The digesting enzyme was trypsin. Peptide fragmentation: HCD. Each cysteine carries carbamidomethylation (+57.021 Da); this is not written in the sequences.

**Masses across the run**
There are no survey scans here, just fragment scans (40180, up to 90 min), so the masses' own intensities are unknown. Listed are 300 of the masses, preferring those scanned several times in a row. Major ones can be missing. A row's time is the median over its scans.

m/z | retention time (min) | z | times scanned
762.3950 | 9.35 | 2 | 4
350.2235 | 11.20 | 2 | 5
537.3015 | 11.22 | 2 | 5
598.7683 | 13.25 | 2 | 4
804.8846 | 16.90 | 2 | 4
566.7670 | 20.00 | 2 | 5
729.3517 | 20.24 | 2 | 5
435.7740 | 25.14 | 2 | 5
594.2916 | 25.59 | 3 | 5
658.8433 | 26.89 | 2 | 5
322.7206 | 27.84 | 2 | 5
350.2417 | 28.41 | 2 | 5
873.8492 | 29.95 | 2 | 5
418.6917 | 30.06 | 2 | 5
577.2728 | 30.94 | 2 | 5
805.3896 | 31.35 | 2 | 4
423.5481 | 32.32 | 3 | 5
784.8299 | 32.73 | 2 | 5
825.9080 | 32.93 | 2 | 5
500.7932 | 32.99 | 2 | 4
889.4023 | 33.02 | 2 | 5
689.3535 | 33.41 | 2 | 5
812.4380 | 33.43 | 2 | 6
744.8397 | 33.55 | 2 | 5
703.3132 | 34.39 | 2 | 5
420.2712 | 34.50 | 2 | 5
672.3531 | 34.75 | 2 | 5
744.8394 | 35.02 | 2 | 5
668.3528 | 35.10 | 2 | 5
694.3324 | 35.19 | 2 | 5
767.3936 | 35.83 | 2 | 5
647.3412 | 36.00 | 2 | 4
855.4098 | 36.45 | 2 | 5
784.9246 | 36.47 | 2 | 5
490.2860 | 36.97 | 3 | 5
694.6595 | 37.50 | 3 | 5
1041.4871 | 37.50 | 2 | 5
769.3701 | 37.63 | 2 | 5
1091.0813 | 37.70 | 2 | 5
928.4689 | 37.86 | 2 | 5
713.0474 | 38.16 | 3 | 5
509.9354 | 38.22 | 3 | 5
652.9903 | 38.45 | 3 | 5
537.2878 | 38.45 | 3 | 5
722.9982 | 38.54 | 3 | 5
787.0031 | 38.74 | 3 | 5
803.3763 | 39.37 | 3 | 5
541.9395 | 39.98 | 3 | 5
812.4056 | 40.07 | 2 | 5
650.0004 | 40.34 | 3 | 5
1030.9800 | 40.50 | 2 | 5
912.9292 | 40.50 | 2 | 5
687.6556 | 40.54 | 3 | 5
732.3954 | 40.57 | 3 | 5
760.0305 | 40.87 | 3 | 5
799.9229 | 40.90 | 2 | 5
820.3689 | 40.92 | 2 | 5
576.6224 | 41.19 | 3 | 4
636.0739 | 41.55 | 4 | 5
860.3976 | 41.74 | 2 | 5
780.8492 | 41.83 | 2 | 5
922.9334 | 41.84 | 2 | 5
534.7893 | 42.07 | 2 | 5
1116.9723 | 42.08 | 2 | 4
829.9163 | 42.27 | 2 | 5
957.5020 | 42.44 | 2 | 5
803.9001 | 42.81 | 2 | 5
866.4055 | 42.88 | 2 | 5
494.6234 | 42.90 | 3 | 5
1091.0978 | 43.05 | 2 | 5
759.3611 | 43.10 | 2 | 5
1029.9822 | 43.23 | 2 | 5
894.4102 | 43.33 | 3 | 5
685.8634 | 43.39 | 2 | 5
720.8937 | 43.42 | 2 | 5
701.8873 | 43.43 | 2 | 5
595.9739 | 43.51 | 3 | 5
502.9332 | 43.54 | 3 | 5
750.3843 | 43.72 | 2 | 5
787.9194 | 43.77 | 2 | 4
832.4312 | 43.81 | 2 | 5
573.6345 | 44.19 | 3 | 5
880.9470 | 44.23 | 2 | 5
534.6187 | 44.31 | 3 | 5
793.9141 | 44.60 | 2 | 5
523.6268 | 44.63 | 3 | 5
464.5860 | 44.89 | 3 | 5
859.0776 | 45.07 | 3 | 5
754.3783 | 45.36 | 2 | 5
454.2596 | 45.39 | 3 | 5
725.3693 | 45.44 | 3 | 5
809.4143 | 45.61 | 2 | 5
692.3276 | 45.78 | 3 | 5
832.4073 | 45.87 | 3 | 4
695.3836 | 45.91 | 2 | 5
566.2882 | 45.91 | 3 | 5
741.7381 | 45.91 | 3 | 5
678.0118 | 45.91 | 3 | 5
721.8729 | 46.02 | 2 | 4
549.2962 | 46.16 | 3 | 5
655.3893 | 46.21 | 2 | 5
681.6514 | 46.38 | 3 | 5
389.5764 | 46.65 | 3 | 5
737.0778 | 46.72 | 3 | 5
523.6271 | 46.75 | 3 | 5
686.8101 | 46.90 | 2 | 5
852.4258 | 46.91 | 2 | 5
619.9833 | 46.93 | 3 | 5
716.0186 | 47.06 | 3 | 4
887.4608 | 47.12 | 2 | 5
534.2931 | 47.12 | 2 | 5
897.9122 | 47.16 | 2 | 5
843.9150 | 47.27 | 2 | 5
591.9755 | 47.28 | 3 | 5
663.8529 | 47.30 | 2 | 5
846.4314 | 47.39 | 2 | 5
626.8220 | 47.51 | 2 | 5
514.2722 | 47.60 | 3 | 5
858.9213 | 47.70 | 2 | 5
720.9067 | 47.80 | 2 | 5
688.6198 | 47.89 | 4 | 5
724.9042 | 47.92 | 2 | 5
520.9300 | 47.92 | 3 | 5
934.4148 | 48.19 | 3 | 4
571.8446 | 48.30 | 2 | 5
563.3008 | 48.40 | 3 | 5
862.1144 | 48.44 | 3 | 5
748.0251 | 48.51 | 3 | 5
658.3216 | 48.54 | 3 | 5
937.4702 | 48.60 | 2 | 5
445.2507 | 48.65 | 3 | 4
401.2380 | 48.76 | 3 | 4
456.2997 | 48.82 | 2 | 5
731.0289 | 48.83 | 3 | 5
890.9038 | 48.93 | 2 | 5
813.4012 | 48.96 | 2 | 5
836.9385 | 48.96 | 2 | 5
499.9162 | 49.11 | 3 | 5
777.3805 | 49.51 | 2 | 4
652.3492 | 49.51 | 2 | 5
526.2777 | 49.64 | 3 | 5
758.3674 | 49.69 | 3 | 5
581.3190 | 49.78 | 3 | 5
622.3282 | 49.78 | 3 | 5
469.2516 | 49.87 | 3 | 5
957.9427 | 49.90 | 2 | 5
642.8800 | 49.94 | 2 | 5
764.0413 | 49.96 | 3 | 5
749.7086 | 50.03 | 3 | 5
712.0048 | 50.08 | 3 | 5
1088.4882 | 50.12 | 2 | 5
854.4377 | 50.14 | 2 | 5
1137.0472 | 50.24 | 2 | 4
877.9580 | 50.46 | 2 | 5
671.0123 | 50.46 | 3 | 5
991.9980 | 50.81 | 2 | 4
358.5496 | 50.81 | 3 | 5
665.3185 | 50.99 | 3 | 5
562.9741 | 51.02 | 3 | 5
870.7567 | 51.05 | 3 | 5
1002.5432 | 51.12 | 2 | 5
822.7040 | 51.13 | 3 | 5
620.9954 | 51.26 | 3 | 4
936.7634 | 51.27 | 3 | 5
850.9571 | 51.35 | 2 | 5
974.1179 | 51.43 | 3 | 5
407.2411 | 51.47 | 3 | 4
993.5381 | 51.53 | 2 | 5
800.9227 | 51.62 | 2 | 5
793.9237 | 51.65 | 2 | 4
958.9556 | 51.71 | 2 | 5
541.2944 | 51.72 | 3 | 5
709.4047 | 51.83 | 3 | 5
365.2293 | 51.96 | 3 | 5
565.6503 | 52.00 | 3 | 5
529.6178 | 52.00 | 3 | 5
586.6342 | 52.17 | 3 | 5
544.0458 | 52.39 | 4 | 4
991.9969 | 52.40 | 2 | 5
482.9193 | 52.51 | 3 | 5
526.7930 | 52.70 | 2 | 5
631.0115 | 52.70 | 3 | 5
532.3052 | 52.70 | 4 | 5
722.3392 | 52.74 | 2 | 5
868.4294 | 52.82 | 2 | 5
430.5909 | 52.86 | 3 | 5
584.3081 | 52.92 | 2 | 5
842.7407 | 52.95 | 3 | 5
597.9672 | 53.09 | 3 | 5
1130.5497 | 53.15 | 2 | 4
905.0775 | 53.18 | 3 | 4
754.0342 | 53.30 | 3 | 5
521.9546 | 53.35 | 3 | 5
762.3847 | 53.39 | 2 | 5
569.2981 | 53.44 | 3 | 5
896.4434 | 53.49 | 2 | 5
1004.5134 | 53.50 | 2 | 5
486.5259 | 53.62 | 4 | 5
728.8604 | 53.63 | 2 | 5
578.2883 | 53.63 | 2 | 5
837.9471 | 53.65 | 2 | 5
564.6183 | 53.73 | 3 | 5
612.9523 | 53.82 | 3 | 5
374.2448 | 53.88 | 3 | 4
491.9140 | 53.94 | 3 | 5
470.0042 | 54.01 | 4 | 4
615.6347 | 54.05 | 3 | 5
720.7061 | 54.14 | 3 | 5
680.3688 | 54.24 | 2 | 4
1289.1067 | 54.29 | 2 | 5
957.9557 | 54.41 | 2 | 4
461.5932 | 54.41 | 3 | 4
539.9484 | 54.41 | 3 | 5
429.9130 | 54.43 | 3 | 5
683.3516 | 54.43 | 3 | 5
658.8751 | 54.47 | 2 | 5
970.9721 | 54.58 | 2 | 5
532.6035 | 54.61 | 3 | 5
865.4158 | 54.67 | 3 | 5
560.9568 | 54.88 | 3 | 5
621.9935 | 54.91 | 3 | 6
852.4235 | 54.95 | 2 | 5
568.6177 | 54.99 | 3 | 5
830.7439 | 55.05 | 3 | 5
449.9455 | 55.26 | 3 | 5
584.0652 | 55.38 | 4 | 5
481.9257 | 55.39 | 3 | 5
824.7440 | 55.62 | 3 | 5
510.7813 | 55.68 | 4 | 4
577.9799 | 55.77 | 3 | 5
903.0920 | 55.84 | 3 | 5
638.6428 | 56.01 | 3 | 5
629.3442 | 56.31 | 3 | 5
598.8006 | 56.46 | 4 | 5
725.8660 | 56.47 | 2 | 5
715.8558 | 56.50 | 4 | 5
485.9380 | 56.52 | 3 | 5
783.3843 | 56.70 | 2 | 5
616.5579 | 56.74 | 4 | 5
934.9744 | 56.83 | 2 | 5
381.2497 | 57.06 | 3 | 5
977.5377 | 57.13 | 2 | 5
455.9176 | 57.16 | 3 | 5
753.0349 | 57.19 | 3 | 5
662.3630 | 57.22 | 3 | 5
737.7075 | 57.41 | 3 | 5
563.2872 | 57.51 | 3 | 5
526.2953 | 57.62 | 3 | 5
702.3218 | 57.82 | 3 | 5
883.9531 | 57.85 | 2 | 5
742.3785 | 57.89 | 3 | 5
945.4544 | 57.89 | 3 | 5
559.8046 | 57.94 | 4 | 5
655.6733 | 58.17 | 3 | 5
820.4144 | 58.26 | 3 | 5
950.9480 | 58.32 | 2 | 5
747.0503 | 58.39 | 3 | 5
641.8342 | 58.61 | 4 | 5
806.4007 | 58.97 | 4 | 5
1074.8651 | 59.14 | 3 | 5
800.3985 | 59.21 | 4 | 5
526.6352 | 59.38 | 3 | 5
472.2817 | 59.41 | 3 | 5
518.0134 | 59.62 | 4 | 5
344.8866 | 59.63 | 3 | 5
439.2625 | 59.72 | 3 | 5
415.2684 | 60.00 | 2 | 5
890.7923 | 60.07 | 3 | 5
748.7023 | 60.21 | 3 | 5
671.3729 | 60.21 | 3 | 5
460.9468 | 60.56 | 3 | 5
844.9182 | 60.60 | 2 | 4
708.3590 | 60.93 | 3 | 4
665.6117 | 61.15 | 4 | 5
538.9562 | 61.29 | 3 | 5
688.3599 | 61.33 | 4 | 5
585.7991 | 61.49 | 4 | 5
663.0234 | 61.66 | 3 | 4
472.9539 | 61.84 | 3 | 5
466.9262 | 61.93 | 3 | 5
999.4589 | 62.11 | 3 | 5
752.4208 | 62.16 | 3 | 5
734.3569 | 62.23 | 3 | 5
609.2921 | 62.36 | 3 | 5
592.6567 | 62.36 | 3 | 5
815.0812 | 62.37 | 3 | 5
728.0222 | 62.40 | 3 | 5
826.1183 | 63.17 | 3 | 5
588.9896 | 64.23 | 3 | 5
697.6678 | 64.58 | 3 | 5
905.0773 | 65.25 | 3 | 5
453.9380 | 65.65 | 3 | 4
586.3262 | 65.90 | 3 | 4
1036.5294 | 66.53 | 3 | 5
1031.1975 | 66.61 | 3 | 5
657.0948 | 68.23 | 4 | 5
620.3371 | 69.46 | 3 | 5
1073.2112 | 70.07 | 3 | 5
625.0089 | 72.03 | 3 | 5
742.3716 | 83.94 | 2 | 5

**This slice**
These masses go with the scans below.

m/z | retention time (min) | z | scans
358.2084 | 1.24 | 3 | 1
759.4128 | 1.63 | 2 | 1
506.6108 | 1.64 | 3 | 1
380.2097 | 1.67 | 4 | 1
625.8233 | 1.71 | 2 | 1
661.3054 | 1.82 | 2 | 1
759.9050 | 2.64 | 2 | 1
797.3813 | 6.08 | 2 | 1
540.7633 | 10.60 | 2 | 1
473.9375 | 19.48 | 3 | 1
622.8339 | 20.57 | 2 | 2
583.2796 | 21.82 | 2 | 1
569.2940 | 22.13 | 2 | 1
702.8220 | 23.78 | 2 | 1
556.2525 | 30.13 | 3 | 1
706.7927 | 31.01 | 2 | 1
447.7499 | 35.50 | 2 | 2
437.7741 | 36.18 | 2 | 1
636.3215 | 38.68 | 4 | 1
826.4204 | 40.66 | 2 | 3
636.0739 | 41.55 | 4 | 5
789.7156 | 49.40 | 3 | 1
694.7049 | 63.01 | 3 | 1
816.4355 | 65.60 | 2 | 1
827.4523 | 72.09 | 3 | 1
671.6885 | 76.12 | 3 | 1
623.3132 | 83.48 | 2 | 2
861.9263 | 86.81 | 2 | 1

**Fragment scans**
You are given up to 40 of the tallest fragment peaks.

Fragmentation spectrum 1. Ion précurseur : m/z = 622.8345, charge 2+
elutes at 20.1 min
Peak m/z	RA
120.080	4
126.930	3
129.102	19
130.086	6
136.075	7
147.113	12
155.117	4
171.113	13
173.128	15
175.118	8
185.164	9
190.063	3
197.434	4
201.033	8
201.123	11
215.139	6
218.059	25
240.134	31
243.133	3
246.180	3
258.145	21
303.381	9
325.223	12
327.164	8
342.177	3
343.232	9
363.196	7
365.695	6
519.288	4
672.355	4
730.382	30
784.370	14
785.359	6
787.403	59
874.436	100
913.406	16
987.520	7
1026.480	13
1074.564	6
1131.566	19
Labelled peaks: 874.44 (y9); 787.40 (y8); 240.13 (b3-18); 730.38 (y7); 258.15 (b3); 1131.57 (y12); 173.13 (internal SI-28); 171.11 (b2); 201.12 (internal SI); 175.12 (y1); 363.20 (y3); 987.52 (y10); 365.70 (y7^2); 519.29 (y5)
Sequences that fit:
#1 IGSISGPNGVTSR - 99%

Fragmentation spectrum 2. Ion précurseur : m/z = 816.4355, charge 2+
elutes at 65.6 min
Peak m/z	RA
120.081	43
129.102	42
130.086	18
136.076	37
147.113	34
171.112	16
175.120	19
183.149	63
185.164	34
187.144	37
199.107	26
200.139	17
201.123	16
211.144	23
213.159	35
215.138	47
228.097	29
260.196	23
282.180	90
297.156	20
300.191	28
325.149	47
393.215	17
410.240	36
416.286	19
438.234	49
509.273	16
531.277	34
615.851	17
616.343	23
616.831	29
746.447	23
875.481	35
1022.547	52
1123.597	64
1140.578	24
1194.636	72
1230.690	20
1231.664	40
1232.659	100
Labelled peaks: 282.18 (internal PIA); 1194.64 (y11); 1123.60 (y10); 1022.55 (y9); 438.23 (b4); 325.15 (b3); 120.08 (immonium F); 129.10 (y1-18); 410.24 (a4); 875.48 (y8); 147.11 (y1); 228.10 (b2); 260.20 (y2); 297.16 (a3); 416.29 (y4); 130.09 (y1-17); 509.27 (b5)
Sequences that fit:
#1 [Acetyl]-ANPIATFETTQGVIK - 99%

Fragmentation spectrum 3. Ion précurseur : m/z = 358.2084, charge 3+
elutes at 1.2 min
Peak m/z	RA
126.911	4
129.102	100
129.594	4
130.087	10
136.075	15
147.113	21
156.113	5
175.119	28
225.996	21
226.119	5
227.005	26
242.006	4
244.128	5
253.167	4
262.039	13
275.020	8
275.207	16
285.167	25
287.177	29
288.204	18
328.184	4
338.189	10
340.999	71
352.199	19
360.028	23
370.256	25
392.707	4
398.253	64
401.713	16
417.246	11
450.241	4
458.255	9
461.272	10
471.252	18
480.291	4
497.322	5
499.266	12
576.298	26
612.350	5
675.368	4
Labelled peaks: 129.10 (y1-18); 398.25 (b4); 576.30 (y5); 285.17 (b3); 370.26 (a4); 147.11 (y1); 352.20 (parent-18^3); 275.21 (y2); 338.19 (y6^2); 461.27 (y4); 130.09 (y1-17); 612.35 (b6); 497.32 (b5); 675.37 (y6); 480.29 (b5-17); 328.18 (internal IVD); 129.59 (y2-17^2); 450.24 (y9-17^2)
Sequences that fit:
#1 RGAIVDADKK - 99%

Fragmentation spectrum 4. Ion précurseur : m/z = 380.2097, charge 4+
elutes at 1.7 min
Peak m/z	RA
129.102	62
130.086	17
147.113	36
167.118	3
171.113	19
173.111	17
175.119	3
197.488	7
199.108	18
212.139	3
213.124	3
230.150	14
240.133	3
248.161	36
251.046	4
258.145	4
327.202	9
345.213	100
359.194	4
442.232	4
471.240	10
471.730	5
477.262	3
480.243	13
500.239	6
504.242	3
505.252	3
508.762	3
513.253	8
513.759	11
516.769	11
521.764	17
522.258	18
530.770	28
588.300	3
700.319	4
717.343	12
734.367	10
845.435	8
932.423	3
Labelled peaks: 345.21 (y3); 129.10 (y1-18); 248.16 (y2); 147.11 (y1); 530.77 (b9^2); 171.11 (internal PT-28); 199.11 (internal PT); 522.26 (b9-17^2); 173.11 (y3^2); 521.76 (b9-18^2); 130.09 (y1-17); 230.15 (b2); 480.24 (b8^2); 717.34 (b6); 471.24 (b8-18^2); 327.20 (y3-18); 845.44 (b7); 471.73 (b8-17^2); 442.23 (b4-18); 359.19 (b3); 700.32 (b6-17); 258.15 (internal EK); 212.14 (b2-18); 588.30 (b5); 240.13 (internal EK-18); 213.12 (b2-17)
Sequences that fit:
#1 KTETQEKNTLPTK - 99%

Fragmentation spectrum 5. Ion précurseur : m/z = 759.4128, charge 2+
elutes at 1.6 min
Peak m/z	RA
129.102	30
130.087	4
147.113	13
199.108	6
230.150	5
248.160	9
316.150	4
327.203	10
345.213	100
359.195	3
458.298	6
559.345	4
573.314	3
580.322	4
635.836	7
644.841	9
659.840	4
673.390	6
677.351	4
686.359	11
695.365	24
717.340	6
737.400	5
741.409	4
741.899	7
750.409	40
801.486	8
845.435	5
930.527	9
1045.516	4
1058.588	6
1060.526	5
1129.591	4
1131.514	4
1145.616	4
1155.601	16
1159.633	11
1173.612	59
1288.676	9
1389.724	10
Same neutral mass as scan 4, at another charge and at about the same time. The peaks in common include scan 4's b2, b3, b6, b7, y1, y2 and y3.
Labelled peaks: 345.21 (y3); 1173.61 (b10); 750.41 (parent-18^2); 129.10 (y1-18); 695.37 (y12^2); 1155.60 (b10-18); 147.11 (y1); 1159.63 (y10); 686.36 (b12^2); 1389.72 (y12); 327.20 (y3-18); 248.16 (y2); 1288.68 (y11); 930.53 (y8); 644.84 (y11^2); 801.49 (y7); 635.84 (b11^2); 673.39 (y6); 1058.59 (y9); 199.11 (internal PT); 717.34 (b6); 458.30 (y4); 845.44 (b7); 230.15 (b2); 1060.53 (b9); 1145.62 (a10); 677.35 (b12-18^2); 559.35 (y5); 130.09 (y1-17); 580.32 (y10^2); 359.20 (b3)
Sequences that fit:
#1 KTETQEKNTLPTK - 99%

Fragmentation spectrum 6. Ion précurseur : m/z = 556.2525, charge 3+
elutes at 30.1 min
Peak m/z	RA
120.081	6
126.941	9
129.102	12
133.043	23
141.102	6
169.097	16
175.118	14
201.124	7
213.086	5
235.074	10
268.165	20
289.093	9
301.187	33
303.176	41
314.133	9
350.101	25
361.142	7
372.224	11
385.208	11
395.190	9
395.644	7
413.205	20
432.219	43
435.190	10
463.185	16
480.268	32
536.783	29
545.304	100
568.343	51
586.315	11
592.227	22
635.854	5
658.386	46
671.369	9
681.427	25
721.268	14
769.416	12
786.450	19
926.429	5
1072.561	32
Labelled peaks: 545.30 (y4); 658.39 (y5); 432.22 (y3); 303.18 (y2); 350.10 (b3); 133.04 (immonium C(cam)); 592.23 (b5); 786.45 (y6); 463.19 (b4); 721.27 (b6); 175.12 (y1); 769.42 (y6-17); 235.07 (b2); 435.19 (a4); 289.09 (internal CQ)
Sequences that fit:
#1 SM[Oxidation]DLEECQIIEQR - 99%

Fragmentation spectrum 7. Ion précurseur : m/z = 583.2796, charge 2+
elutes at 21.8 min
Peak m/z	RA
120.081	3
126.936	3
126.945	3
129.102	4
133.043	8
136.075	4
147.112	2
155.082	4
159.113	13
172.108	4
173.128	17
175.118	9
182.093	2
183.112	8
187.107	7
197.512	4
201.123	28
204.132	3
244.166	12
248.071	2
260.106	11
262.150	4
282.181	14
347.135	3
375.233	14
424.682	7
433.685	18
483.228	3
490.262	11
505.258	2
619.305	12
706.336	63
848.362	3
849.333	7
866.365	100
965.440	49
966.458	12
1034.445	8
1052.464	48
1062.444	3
Labelled peaks: 866.37 (y7); 706.34 (y6); 965.44 (y8); 1052.46 (y9); 201.12 (b2); 433.69 (y7^2); 173.13 (a2); 282.18 (b3-18); 375.23 (y3); 159.11 (internal SV-28); 619.31 (y5); 260.11 (internal VC); 490.26 (y4); 175.12 (y1); 1034.45 (y9-18); 183.11 (b2-18); 133.04 (immonium C(cam)); 187.11 (internal SV); 849.33 (y7-17); 424.68 (y7-18^2); 262.15 (y2); 848.36 (y7-18); 347.14 (internal SVC); 248.07 (internal CS)
Sequences that fit:
#1 ISVCSEDLSR - 99%

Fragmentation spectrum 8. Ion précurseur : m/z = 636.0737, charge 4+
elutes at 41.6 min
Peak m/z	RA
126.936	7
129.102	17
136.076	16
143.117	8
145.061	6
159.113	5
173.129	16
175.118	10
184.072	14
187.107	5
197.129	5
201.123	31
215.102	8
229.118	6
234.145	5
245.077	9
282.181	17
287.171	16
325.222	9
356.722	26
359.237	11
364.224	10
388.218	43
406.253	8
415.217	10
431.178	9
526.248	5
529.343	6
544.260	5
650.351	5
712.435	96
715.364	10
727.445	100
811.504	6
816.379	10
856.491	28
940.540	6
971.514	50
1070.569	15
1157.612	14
Labelled peaks: 712.44 (y7); 388.22 (y4); 356.72 (y7^2); 129.10 (y1-18); 184.07 (b3-18); 816.38 (b8); 431.18 (internal NRC); 325.22 (internal PVK); 406.25 (y8^2); 940.54 (y9); 145.06 (b2); 811.50 (y8); 234.15 (y2); 650.35 (y13^2)
Sequences that fit:
#1 GSGLANRCPTVESNGTEVPVKPGSK - 90%

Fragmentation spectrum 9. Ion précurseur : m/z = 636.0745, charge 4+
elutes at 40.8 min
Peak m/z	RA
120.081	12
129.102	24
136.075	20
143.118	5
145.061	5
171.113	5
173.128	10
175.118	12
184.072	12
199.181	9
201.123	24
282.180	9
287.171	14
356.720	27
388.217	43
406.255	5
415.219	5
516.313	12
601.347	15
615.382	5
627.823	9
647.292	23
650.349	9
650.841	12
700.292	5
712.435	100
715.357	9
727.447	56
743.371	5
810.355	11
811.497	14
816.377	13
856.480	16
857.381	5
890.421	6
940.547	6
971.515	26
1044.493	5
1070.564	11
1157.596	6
Same precursor as scan 8. Shared peaks include scan 8's b8, y4, y7, y7^2, y8, y8^2, y9 and y13^2.
Labelled peaks: 712.44 (y7); 388.22 (y4); 356.72 (y7^2); 129.10 (y1-18); 201.12 (internal TV); 811.50 (y8); 816.38 (b8); 516.31 (y5); 184.07 (b3-18); 173.13 (internal TV-28); 650.35 (y13^2); 940.55 (y9); 143.12 (internal GL-28); 145.06 (b2); 171.11 (internal GL); 406.26 (y8^2); 857.38 (b17-17^2); 615.38 (y6)
Sequences that fit:
#1 GSGLANRCPTVESNGTEVPVKPGSK - 90%

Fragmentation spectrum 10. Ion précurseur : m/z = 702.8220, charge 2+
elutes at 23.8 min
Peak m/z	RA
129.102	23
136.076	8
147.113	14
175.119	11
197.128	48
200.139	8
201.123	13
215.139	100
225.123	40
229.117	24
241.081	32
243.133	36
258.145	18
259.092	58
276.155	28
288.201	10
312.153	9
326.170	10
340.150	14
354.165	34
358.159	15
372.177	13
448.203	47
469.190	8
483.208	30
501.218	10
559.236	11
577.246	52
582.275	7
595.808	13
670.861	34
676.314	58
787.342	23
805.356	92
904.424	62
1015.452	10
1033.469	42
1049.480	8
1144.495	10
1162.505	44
Labelled peaks: 215.14 (a2); 805.36 (y7); 904.42 (y8); 259.09 (internal EE); 676.31 (y6); 577.25 (y5); 448.20 (y4); 1162.51 (y10); 1033.47 (y9); 225.12 (b2-18); 243.13 (b2); 354.17 (b3-18); 241.08 (internal EE-18); 483.21 (b4-18); 276.16 (y2); 229.12 (internal EV); 129.10 (y1-18); 787.34 (y7-18); 258.15 (y2-18); 358.16 (internal EEV); 147.11 (y1); 340.15 (internal EEV-18); 372.18 (b3); 201.12 (internal EV-28); 559.24 (y5-18); 501.22 (b4); 1144.50 (y10-18); 1015.45 (y9-18); 582.28 (b5-18)
Sequences that fit:
#1 ELEEVEVEGDEK - 99%

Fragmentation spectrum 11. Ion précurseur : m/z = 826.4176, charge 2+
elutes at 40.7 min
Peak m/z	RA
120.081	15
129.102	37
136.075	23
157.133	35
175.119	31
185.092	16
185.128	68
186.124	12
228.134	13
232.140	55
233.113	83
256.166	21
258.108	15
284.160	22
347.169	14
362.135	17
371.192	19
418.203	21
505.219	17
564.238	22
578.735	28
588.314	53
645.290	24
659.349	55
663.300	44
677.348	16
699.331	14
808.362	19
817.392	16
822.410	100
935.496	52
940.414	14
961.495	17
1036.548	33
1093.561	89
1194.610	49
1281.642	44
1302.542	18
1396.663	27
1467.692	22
Labelled peaks: 822.41 (y8); 1093.56 (y11); 185.13 (b2); 659.35 (y7); 232.14 (y2); 588.31 (y6); 935.50 (y9); 1194.61 (y12); 1281.64 (y13); 157.13 (a2); 1036.55 (y10); 175.12 (y1); 1396.66 (y14); 136.08 (immonium Y); 1467.69 (y15); 256.17 (b3); 418.20 (y4); 371.19 (b4); 258.11 (internal AAD); 347.17 (y3); 699.33 (b8-18)
Sequences that fit:
#1 IAADSTGTLYAGLADGR - 99%

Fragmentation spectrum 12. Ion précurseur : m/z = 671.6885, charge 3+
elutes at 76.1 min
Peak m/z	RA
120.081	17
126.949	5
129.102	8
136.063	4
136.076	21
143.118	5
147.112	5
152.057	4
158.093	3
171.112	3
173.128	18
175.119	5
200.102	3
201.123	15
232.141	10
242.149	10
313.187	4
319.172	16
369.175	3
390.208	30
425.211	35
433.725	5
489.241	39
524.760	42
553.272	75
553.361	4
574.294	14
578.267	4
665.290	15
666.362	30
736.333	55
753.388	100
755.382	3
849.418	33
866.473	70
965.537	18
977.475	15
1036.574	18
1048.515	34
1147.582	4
Labelled peaks: 753.39 (y7); 553.27 (y5); 866.47 (y8); 736.33 (b7); 1048.52 (b10); 849.42 (b8); 390.21 (y4); 666.36 (y6); 136.08 (immonium Y); 1036.57 (y10); 173.13 (internal LS-28); 965.54 (y9); 319.17 (y3); 665.29 (b6); 977.48 (b9); 201.12 (internal LS); 242.15 (internal IQ); 232.14 (y2); 175.12 (y1); 143.12 (internal VA-28); 578.27 (internal PAM[Oxidation]YV); 313.19 (internal AIQ); 1147.58 (b11); 200.10 (internal QA); 171.11 (internal VA); 158.09 (y1-17)
Sequences that fit:
#1 SPAM[Oxidation]YVAIQAVLSLYASGR - 95%

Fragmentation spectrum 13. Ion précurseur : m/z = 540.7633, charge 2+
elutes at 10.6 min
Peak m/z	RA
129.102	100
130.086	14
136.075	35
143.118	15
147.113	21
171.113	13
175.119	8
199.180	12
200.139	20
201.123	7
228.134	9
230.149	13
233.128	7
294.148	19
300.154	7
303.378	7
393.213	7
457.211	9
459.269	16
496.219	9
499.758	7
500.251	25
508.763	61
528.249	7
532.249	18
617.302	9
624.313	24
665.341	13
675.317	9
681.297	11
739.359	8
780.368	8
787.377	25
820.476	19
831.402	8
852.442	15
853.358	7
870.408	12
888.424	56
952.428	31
Labelled peaks: 129.10 (y1-18); 508.76 (parent-64^2); 888.42 (y8-64); 136.08 (immonium Y); 952.43 (y8); 787.38 (b7); 624.31 (b6); 147.11 (y1); 294.15 (y2); 532.25 (parent-17^2); 130.09 (y1-17); 230.15 (y2-64); 870.41 (b8-64); 675.32 (y5); 457.21 (y3); 831.40 (y7-64); 528.25 (y4); 393.21 (y3-64)
Sequences that fit:
#1 KGGYFAYM[Oxidation]K - 99%

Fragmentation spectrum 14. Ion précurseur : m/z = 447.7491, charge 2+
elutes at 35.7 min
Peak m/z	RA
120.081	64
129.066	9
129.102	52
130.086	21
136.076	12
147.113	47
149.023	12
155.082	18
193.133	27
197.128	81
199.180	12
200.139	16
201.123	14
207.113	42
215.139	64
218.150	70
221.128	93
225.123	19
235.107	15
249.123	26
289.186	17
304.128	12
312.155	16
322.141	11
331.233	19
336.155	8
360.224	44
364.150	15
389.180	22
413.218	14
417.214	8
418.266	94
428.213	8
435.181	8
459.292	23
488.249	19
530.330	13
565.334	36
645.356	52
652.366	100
Labelled peaks: 652.37 (y6); 418.27 (y4); 218.15 (y2); 120.08 (immonium F); 215.14 (a2); 129.10 (y1-18); 147.11 (y1); 207.11 (internal SF-28); 565.33 (y5); 130.09 (y1-17); 331.23 (y3); 225.12 (b2-18); 312.16 (b3-18); 200.14 (y2-18); 235.11 (internal SF); 201.12 (y2-17); 304.13 (internal SFS-18); 322.14 (internal SFS)
Sequences that fit:
#1 ELSFSIAK - 99%

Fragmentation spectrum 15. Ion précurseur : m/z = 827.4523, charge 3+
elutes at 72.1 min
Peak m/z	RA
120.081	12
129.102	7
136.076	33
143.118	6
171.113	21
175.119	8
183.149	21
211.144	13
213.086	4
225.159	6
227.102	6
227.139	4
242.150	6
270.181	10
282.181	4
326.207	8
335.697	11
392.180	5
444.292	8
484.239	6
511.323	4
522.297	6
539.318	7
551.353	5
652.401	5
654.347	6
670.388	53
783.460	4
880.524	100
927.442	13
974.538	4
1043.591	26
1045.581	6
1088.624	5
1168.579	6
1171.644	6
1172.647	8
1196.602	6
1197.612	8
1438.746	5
Labelled peaks: 880.52 (y8); 670.39 (y6); 136.08 (immonium Y); 1043.59 (y9); 183.15 (internal PL-28); 171.11 (b2); 211.14 (internal PL); 335.70 (y6^2); 270.18 (b3); 444.29 (y4); 175.12 (y1); 522.30 (y9^2); 227.10 (internal PE); 143.12 (a2); 551.35 (b6); 282.18 (internal PLA)
Sequences that fit:
#1 VAVPLAVGVDASDLQ[Deamidated]YPIPEGVLR selected as M+1 - 45%
#2 VAVPLAVGVDASDLQYPIPEGVLR selected as M+2 - 45%

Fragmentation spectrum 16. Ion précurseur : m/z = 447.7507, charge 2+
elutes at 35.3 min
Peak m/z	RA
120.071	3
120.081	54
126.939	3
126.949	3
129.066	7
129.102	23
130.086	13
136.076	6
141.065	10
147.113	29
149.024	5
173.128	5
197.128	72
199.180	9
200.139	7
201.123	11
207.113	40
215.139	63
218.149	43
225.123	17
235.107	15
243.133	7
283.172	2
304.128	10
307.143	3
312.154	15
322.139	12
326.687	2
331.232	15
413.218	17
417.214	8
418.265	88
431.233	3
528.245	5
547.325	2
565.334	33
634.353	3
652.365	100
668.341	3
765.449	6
Same precursor as scan 14 and at about the same time. Recurring here: that scan's y1, y2, y3, y4, y5 and y6.
Labelled peaks: 652.37 (y6); 418.27 (y4); 215.14 (a2); 120.08 (immonium F); 218.15 (y2); 207.11 (internal SF-28); 565.33 (y5); 147.11 (y1); 129.10 (y1-18); 225.12 (b2-18); 312.15 (b3-18); 331.23 (y3); 235.11 (internal SF); 130.09 (y1-17); 322.14 (internal SFS); 201.12 (y2-17); 304.13 (internal SFS-18); 243.13 (b2); 200.14 (y2-18); 765.45 (y7); 634.35 (y6-18); 547.33 (y5-18); 283.17 (y5^2); 326.69 (y6^2)
Sequences that fit:
#1 ELSFSIAK - 99%

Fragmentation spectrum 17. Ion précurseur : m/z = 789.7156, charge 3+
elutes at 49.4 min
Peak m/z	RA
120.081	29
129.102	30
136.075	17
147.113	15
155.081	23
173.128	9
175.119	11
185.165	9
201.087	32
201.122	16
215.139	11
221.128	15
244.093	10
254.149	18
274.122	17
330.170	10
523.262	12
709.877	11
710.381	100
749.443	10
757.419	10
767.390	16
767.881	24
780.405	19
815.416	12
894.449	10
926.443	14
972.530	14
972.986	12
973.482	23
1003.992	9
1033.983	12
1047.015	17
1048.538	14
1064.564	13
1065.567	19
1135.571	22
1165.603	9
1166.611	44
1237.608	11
Labelled peaks: 201.09 (b2); 129.10 (y1-18); 120.08 (immonium F); 1135.57 (y10); 147.11 (y1); 1048.54 (y9); 815.42 (y15-17^2); 1033.98 (y19^2)
Sequences that fit:
#1 AEVSQ[Deamidated]GM[Oxidation]LPEATSPGSLEDRFK selected as M+1 - 45%
#2 AEVSQGM[Oxidation]LPEATSPGSLEDRFK selected as M+2 - 35%

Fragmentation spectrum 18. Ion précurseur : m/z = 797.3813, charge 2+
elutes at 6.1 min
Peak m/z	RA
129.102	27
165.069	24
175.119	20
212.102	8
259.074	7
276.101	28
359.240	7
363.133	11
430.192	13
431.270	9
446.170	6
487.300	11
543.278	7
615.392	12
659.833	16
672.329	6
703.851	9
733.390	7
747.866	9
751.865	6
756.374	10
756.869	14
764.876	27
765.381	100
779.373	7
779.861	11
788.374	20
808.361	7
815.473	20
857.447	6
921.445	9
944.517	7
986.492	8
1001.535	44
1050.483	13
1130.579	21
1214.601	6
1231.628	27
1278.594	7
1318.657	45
Labelled peaks: 765.38 (parent-64^2); 1318.66 (y12); 1001.54 (y9); 276.10 (b2); 1231.63 (y11); 1130.58 (y10); 788.37 (parent-18^2); 175.12 (y1); 815.47 (y7); 659.83 (y12^2); 615.39 (y5); 487.30 (y4); 363.13 (b3); 212.10 (b2-64); 259.07 (b2-17); 359.24 (y3); 944.52 (y8); 1214.60 (y11-17); 446.17 (b4-18)
Sequences that fit:
#1 M[Oxidation]QSTEGEAEKQALR - 99%

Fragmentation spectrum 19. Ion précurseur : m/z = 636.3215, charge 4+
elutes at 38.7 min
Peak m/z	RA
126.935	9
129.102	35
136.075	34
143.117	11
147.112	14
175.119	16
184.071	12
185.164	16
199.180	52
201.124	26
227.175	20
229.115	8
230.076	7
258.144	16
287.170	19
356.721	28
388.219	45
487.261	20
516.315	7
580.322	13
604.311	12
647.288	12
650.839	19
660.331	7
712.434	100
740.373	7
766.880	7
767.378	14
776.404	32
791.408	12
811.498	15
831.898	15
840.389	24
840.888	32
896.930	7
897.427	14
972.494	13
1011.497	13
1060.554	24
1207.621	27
Relative to scan 9, this peptide measures about 0.99 Da heavier. Recurring here: scan 9's y4, y5, y7, y7^2 and y8. Shifted by that mass, divided by the ion's charge: scan 9's y13^2 to 650.84.
Labelled peaks: 712.43 (y7); 388.22 (y4); 129.10 (y1-18); 356.72 (y7^2); 650.84 (y13^2); 258.14 (internal SGL); 811.50 (y8); 147.11 (y1); 184.07 (b3-18); 516.32 (y5)
Sequences that fit:
#1 GSGLANRCPTVESN[Deamidated]GTEVPVKPGSK - 80%

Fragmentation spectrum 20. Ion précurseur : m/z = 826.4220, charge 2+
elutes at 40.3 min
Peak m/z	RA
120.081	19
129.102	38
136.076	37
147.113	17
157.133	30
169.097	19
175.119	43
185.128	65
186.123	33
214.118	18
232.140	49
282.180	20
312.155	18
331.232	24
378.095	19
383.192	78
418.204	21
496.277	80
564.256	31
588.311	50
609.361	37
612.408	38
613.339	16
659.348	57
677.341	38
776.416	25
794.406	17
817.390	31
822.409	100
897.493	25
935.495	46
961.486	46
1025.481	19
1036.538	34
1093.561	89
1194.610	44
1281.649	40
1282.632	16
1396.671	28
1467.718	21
Same precursor as scan 11 and at about the same time. The peaks in common include scan 11's y8, y9, y10, y11, y12, y13, y14 and y15.
Labelled peaks: 822.41 (y8); 1093.56 (y11); 185.13 (b2); 659.35 (y7); 588.31 (y6); 232.14 (y2); 935.50 (y9); 1194.61 (y12); 175.12 (y1); 1281.65 (y13); 136.08 (immonium Y); 1036.54 (y10); 157.13 (a2); 1396.67 (y14); 418.20 (y4); 1467.72 (y15)
Sequences that fit:
#1 IAADSTGTLYAGLADGR - 99%

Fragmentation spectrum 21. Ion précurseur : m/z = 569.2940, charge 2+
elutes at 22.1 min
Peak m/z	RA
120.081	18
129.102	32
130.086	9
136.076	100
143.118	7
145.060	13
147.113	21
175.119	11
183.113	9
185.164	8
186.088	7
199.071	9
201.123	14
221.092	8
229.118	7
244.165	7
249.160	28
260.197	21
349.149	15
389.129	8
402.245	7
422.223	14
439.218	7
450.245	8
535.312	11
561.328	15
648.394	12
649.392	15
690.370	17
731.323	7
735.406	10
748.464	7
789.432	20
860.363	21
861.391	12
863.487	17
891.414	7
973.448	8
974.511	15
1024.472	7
Labelled peaks: 136.08 (immonium Y); 129.10 (y1-18); 147.11 (y1); 260.20 (y2); 789.43 (y7); 690.37 (y6); 974.51 (y9); 561.33 (y5); 349.15 (b3); 201.12 (internal VE-28); 130.09 (y1-17); 450.25 (y8-18^2); 221.09 (b2); 229.12 (internal VE); 186.09 (internal GQ)
Sequences that fit:
#1 YGQVESVDIK - 99%

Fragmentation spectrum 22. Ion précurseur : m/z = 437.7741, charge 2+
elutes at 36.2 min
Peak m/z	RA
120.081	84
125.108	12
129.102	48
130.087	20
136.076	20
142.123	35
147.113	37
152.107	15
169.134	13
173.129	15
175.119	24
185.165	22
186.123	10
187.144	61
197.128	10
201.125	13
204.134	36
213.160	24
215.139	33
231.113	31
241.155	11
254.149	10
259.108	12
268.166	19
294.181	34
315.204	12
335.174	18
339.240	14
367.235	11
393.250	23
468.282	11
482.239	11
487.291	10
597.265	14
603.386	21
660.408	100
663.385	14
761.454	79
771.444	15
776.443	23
Labelled peaks: 660.41 (y6); 120.08 (immonium F); 761.45 (y7); 187.14 (a2); 129.10 (y1-18); 147.11 (y1); 294.18 (y2); 215.14 (b2); 213.16 (internal LV); 393.25 (y3); 185.17 (internal LV-28); 603.39 (y5); 130.09 (y1-17); 268.17 (internal GPL); 367.24 (internal GPLV); 197.13 (b2-18); 254.15 (b3-18)
Sequences that fit:
#1 LTGPLVFK - 99%

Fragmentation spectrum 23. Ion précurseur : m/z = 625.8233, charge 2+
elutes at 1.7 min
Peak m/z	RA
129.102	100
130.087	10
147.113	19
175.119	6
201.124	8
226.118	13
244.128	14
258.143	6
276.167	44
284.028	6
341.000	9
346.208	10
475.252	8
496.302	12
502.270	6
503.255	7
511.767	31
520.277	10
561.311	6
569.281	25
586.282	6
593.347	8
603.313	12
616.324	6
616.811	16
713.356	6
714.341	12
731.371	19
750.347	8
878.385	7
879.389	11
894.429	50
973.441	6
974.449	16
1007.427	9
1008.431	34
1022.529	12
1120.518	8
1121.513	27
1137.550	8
Labelled peaks: 129.10 (y1-18); 894.43 (y7); 511.77 (y8^2); 569.28 (y9^2); 147.11 (y1); 731.37 (y6); 244.13 (internal DK); 603.31 (y5); 714.34 (y6-17); 1022.53 (y8); 520.28 (b4); 346.21 (y3); 130.09 (y1-17); 1120.52 (y9-17); 1137.55 (y9); 475.25 (y4); 201.12 (a2); 503.26 (b4-17); 586.28 (y5-17); 502.27 (b4-18); 258.14 (y2-17); 713.36 (y6-18)
Sequences that fit:
#1 IDKYQQEAQK - 99%

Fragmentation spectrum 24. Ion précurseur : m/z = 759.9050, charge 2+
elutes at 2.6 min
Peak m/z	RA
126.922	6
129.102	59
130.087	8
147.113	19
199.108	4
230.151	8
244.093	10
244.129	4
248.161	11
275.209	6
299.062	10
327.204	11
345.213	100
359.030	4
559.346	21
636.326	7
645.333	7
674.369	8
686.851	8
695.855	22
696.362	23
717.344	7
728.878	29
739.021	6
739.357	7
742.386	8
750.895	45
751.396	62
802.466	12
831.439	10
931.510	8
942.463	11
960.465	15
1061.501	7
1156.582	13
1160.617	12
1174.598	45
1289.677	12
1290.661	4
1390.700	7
Against scan 5, the neutral mass is about 0.98 Da heavier. The peaks in common include scan 5's b2, b6, y1, y2, y3 and y5. Shifted by that mass, divided by the ion's charge: scan 5's b9 to 1061.50, b10 to 1174.60, b11^2 to 636.33, b12^2 to 686.85, y6 to 674.37.
Labelled peaks: 345.21 (y3); 751.40 (parent-17^2); 129.10 (y1-18); 1174.60 (b10); 750.90 (parent-18^2); 696.36 (y12^2 iso1); 695.86 (y12^2); 559.35 (y5); 147.11 (y1); 960.47 (b8); 1156.58 (b10-18); 1160.62 (y10); 802.47 (y7); 248.16 (y2); 942.46 (b8-18); 327.20 (y3-18); 931.51 (y8); 674.37 (y6); 686.85 (b12^2); 130.09 (y1-17); 230.15 (b2); 1061.50 (b9); 645.33 (y11^2); 1390.70 (y12); 636.33 (b11^2); 717.34 (b6); 199.11 (internal PT); 244.13 (internal KN[Deamidated])
Sequences that fit:
#1 KTETQEKN[Deamidated]TLPTK - 99%

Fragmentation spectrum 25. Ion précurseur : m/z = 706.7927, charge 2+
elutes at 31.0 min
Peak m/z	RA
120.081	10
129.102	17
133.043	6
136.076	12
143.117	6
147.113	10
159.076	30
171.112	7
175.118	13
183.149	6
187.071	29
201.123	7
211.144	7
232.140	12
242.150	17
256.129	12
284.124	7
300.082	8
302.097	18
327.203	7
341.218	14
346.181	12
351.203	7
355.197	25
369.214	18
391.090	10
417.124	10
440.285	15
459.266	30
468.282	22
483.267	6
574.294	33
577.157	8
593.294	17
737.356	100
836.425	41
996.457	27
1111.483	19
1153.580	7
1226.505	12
Labelled peaks: 737.36 (y6); 836.43 (y7); 574.29 (y5); 159.08 (a2); 459.27 (y4); 187.07 (b2); 996.46 (y8); 1111.48 (y9); 302.10 (b3); 175.12 (y1); 1226.51 (y10); 346.18 (y3); 136.08 (immonium Y); 232.14 (y2); 417.12 (b4); 391.09 (internal DDC); 577.16 (b5); 133.04 (immonium C(cam))
Sequences that fit:
#1 DADDCVYDLNGR - 99%

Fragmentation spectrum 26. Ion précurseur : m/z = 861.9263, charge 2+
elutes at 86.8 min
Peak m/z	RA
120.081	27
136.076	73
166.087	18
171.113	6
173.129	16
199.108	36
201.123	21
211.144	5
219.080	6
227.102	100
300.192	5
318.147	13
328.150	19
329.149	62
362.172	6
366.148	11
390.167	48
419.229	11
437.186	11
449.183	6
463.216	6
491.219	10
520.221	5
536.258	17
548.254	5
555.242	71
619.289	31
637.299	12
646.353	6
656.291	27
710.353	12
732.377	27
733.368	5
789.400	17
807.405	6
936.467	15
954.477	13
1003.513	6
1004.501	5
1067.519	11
Labelled peaks: 227.10 (internal PE); 136.08 (immonium Y); 555.24 (y4); 329.15 (y2); 390.17 (internal PEY); 199.11 (internal TP); 619.29 (b6-18); 120.08 (immonium F); 732.38 (b7-18); 656.29 (y5); 328.15 (internal TPE); 166.09 (y1); 536.26 (b5); 789.40 (b8-18); 936.47 (b9-18); 954.48 (b9); 318.15 (b3); 637.30 (b6); 437.19 (internal AM[Oxidation]FA); 366.15 (internal AM[Oxidation]F); 419.23 (internal TIGF); 807.41 (b8); 171.11 (b2); 219.08 (internal AM[Oxidation])
Sequences that fit:
#1 VAM[Oxidation]FATIGFITPEYF - 99%

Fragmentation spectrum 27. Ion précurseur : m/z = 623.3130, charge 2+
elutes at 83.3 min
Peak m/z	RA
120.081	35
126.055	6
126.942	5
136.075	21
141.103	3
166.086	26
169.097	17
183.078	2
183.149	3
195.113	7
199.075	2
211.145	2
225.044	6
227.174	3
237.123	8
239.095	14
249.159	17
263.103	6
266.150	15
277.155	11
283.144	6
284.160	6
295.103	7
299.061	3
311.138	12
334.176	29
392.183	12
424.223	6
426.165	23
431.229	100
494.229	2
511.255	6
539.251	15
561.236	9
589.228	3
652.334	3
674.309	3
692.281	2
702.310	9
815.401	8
Labelled peaks: 431.23 (y4); 120.08 (immonium F); 334.18 (y3); 166.09 (y1); 426.17 (internal YDF); 136.08 (immonium Y); 169.10 (internal PA); 249.16 (a2); 539.25 (b4); 266.15 (internal PPA); 392.18 (b3); 311.14 (internal FY); 277.16 (b2); 702.31 (b5); 815.40 (b6); 237.12 (y2); 195.11 (internal PP); 283.14 (internal FY-28); 424.22 (internal FYL); 511.26 (a4); 263.10 (internal DF); 141.10 (internal PA-28); 183.15 (internal LP-28); 589.23 (internal YDFY); 211.15 (internal LP)
Sequences that fit:
#1 IYDFYLPPAF - 99%

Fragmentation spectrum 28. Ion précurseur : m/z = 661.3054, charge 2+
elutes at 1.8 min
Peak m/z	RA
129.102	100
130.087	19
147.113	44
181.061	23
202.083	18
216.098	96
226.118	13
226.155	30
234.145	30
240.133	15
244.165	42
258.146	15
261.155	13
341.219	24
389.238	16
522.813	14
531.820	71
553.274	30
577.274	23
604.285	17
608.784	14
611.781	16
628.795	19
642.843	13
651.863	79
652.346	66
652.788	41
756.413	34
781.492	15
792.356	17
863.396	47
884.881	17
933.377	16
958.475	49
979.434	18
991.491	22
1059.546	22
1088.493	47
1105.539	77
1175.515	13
Labelled peaks: 129.10 (y1-18); 863.40 (y7); 147.11 (y1); 652.79 (parent-17^2); 991.49 (y8); 130.09 (y1-17); 202.08 (b2); 604.29 (y10^2); 792.36 (y6); 933.38 (b8); 389.24 (y3); 258.15 (y2-18); 1175.52 (b10)
Sequences that fit:
#1 NSEKACQDLEK - 99%

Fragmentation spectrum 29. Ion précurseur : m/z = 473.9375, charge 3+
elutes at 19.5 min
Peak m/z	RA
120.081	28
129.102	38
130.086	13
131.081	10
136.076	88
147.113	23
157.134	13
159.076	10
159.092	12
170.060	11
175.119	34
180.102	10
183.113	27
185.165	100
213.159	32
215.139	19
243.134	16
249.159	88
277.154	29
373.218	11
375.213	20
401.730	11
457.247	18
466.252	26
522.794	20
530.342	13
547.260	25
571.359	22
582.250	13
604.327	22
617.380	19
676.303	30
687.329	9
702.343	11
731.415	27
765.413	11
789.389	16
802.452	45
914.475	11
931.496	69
Labelled peaks: 185.17 (a2); 136.08 (immonium Y); 249.16 (internal IY-28); 931.50 (y9); 802.45 (y8); 175.12 (y1); 213.16 (b2); 277.15 (internal IY); 731.42 (y7); 466.25 (y9^2); 604.33 (y11^2); 522.79 (y10^2); 215.14 (internal IE-28); 457.25 (y9-18^2); 243.13 (internal IE); 530.34 (y5); 401.73 (y8^2); 914.48 (y9-17)
Sequences that fit:
#1 VIYIEANSGAVKR - 99%

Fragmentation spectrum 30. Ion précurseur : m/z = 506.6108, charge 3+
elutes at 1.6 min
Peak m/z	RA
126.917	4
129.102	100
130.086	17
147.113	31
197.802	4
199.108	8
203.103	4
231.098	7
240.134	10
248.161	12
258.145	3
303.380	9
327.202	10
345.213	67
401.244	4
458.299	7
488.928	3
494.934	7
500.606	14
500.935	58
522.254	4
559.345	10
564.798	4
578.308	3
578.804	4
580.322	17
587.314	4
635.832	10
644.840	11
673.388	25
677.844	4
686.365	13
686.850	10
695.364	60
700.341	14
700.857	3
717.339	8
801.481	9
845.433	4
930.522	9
Same neutral mass as scan 5, at another charge and at about the same time. The peaks in common include that scan's y4, y5, y6, y7, y8, y10^2, y11^2 and y12^2.
Labelled peaks: 129.10 (y1-18); 345.21 (y3); 695.36 (y12^2); 500.94 (parent-17^3); 147.11 (y1); 673.39 (y6); 580.32 (y10^2); 130.09 (y1-17); 500.61 (parent-18^3); 686.37 (b12^2); 248.16 (y2); 644.84 (y11^2); 686.85 (y12-17^2); 327.20 (y3-18); 240.13 (internal EK-18); 559.35 (y5); 635.83 (b11^2); 801.48 (y7); 930.52 (y8); 717.34 (b6); 199.11 (internal PT); 458.30 (y4); 231.10 (internal TE); 845.43 (b7); 587.31 (b10^2); 401.24 (y7^2); 203.10 (internal TE-28); 677.84 (b12-17^2); 522.25 (b9-17^2); 578.80 (b10-17^2); 578.31 (b10-18^2); 258.15 (internal EK)
Sequences that fit:
#1 KTETQEKNTLPTK - 99%

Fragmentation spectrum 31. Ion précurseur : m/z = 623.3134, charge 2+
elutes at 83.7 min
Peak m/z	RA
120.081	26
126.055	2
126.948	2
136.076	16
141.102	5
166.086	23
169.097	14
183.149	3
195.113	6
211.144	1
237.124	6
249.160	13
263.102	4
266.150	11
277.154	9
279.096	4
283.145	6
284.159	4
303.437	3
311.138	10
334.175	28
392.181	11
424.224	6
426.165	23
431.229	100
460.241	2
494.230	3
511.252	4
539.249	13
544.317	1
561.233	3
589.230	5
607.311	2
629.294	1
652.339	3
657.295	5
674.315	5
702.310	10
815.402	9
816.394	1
Same precursor as scan 27 and at about the same time. The peaks in common include scan 27's b3, b4, b5, b6, y1, y2, y3 and y4.
Labelled peaks: 431.23 (y4); 334.18 (y3); 120.08 (immonium F); 426.17 (internal YDF); 166.09 (y1); 136.08 (immonium Y); 169.10 (internal PA); 539.25 (b4); 249.16 (a2); 266.15 (internal PPA); 392.18 (b3); 702.31 (b5); 311.14 (internal FY); 277.15 (b2); 815.40 (b6); 424.22 (internal FYL); 283.15 (internal FY-28); 195.11 (internal PP); 237.12 (y2); 589.23 (internal YDFY); 674.32 (a5); 141.10 (internal PA-28); 511.25 (a4); 263.10 (internal DF); 279.10 (internal YD); 183.15 (internal LP-28); 211.14 (internal LP); 544.32 (y5)
Sequences that fit:
#1 IYDFYLPPAF - 99%

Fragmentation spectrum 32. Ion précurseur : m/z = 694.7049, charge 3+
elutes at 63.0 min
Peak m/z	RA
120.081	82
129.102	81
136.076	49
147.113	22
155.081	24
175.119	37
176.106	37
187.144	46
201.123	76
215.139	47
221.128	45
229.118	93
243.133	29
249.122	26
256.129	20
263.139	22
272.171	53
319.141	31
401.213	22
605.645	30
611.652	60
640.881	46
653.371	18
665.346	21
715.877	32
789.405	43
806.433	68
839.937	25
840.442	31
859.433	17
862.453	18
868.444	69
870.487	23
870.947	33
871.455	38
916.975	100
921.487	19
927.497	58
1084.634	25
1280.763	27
Labelled peaks: 229.12 (b2); 201.12 (a2); 806.43 (y14^2); 927.50 (y16^2); 640.88 (y11^2); 871.46 (y15^2 iso1); 175.12 (y1); 870.95 (y15^2); 1280.76 (y11); 1084.63 (y9); 401.21 (y3)
Sequences that fit:
#1 VELESDEPVTIKDLLPER - 90%

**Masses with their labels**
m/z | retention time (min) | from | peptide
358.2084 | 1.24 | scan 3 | RGAIVDADKK
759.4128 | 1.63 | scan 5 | KTETQEKNTLPTK
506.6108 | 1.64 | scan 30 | KTETQEKNTLPTK
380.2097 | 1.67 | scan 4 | KTETQEKNTLPTK
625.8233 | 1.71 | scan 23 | IDKYQQEAQK
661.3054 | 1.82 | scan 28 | NSEKACQDLEK
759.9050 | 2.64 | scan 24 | KTETQEKN[Deamidated]TLPTK
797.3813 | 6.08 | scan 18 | M[Oxidation]QSTEGEAEKQALR
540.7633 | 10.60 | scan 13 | KGGYFAYM[Oxidation]K
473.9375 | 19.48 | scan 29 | VIYIEANSGAVKR
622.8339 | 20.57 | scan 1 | IGSISGPNGVTSR
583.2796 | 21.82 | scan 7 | ISVCSEDLSR
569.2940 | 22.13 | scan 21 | YGQVESVDIK
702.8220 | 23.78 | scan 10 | ELEEVEVEGDEK
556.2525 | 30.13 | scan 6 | SM[Oxidation]DLEECQIIEQR
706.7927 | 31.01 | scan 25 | DADDCVYDLNGR
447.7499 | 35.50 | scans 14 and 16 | ELSFSIAK
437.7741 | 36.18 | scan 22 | LTGPLVFK
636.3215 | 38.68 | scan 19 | GSGLANRCPTVESN[Deamidated]GTEVPVKPGSK (uncertain)
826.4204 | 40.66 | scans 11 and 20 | IAADSTGTLYAGLADGR
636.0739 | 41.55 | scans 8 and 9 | GSGLANRCPTVESNGTEVPVKPGSK
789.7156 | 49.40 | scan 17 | AEVSQ[Deamidated]GM[Oxidation]LPEATSPGSLEDRFK selected as M+1 (only a guess)
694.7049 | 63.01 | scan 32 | VELESDEPVTIKDLLPER
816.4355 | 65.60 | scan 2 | [Acetyl]-ANPIATFETTQGVIK
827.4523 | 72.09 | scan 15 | VAVPLAVGVDASDLQ[Deamidated]YPIPEGVLR selected as M+1 (uncertain)
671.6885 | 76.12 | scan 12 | SPAM[Oxidation]YVAIQAVLSLYASGR
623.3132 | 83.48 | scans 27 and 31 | IYDFYLPPAF
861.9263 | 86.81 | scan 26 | VAM[Oxidation]FATIGFITPEYF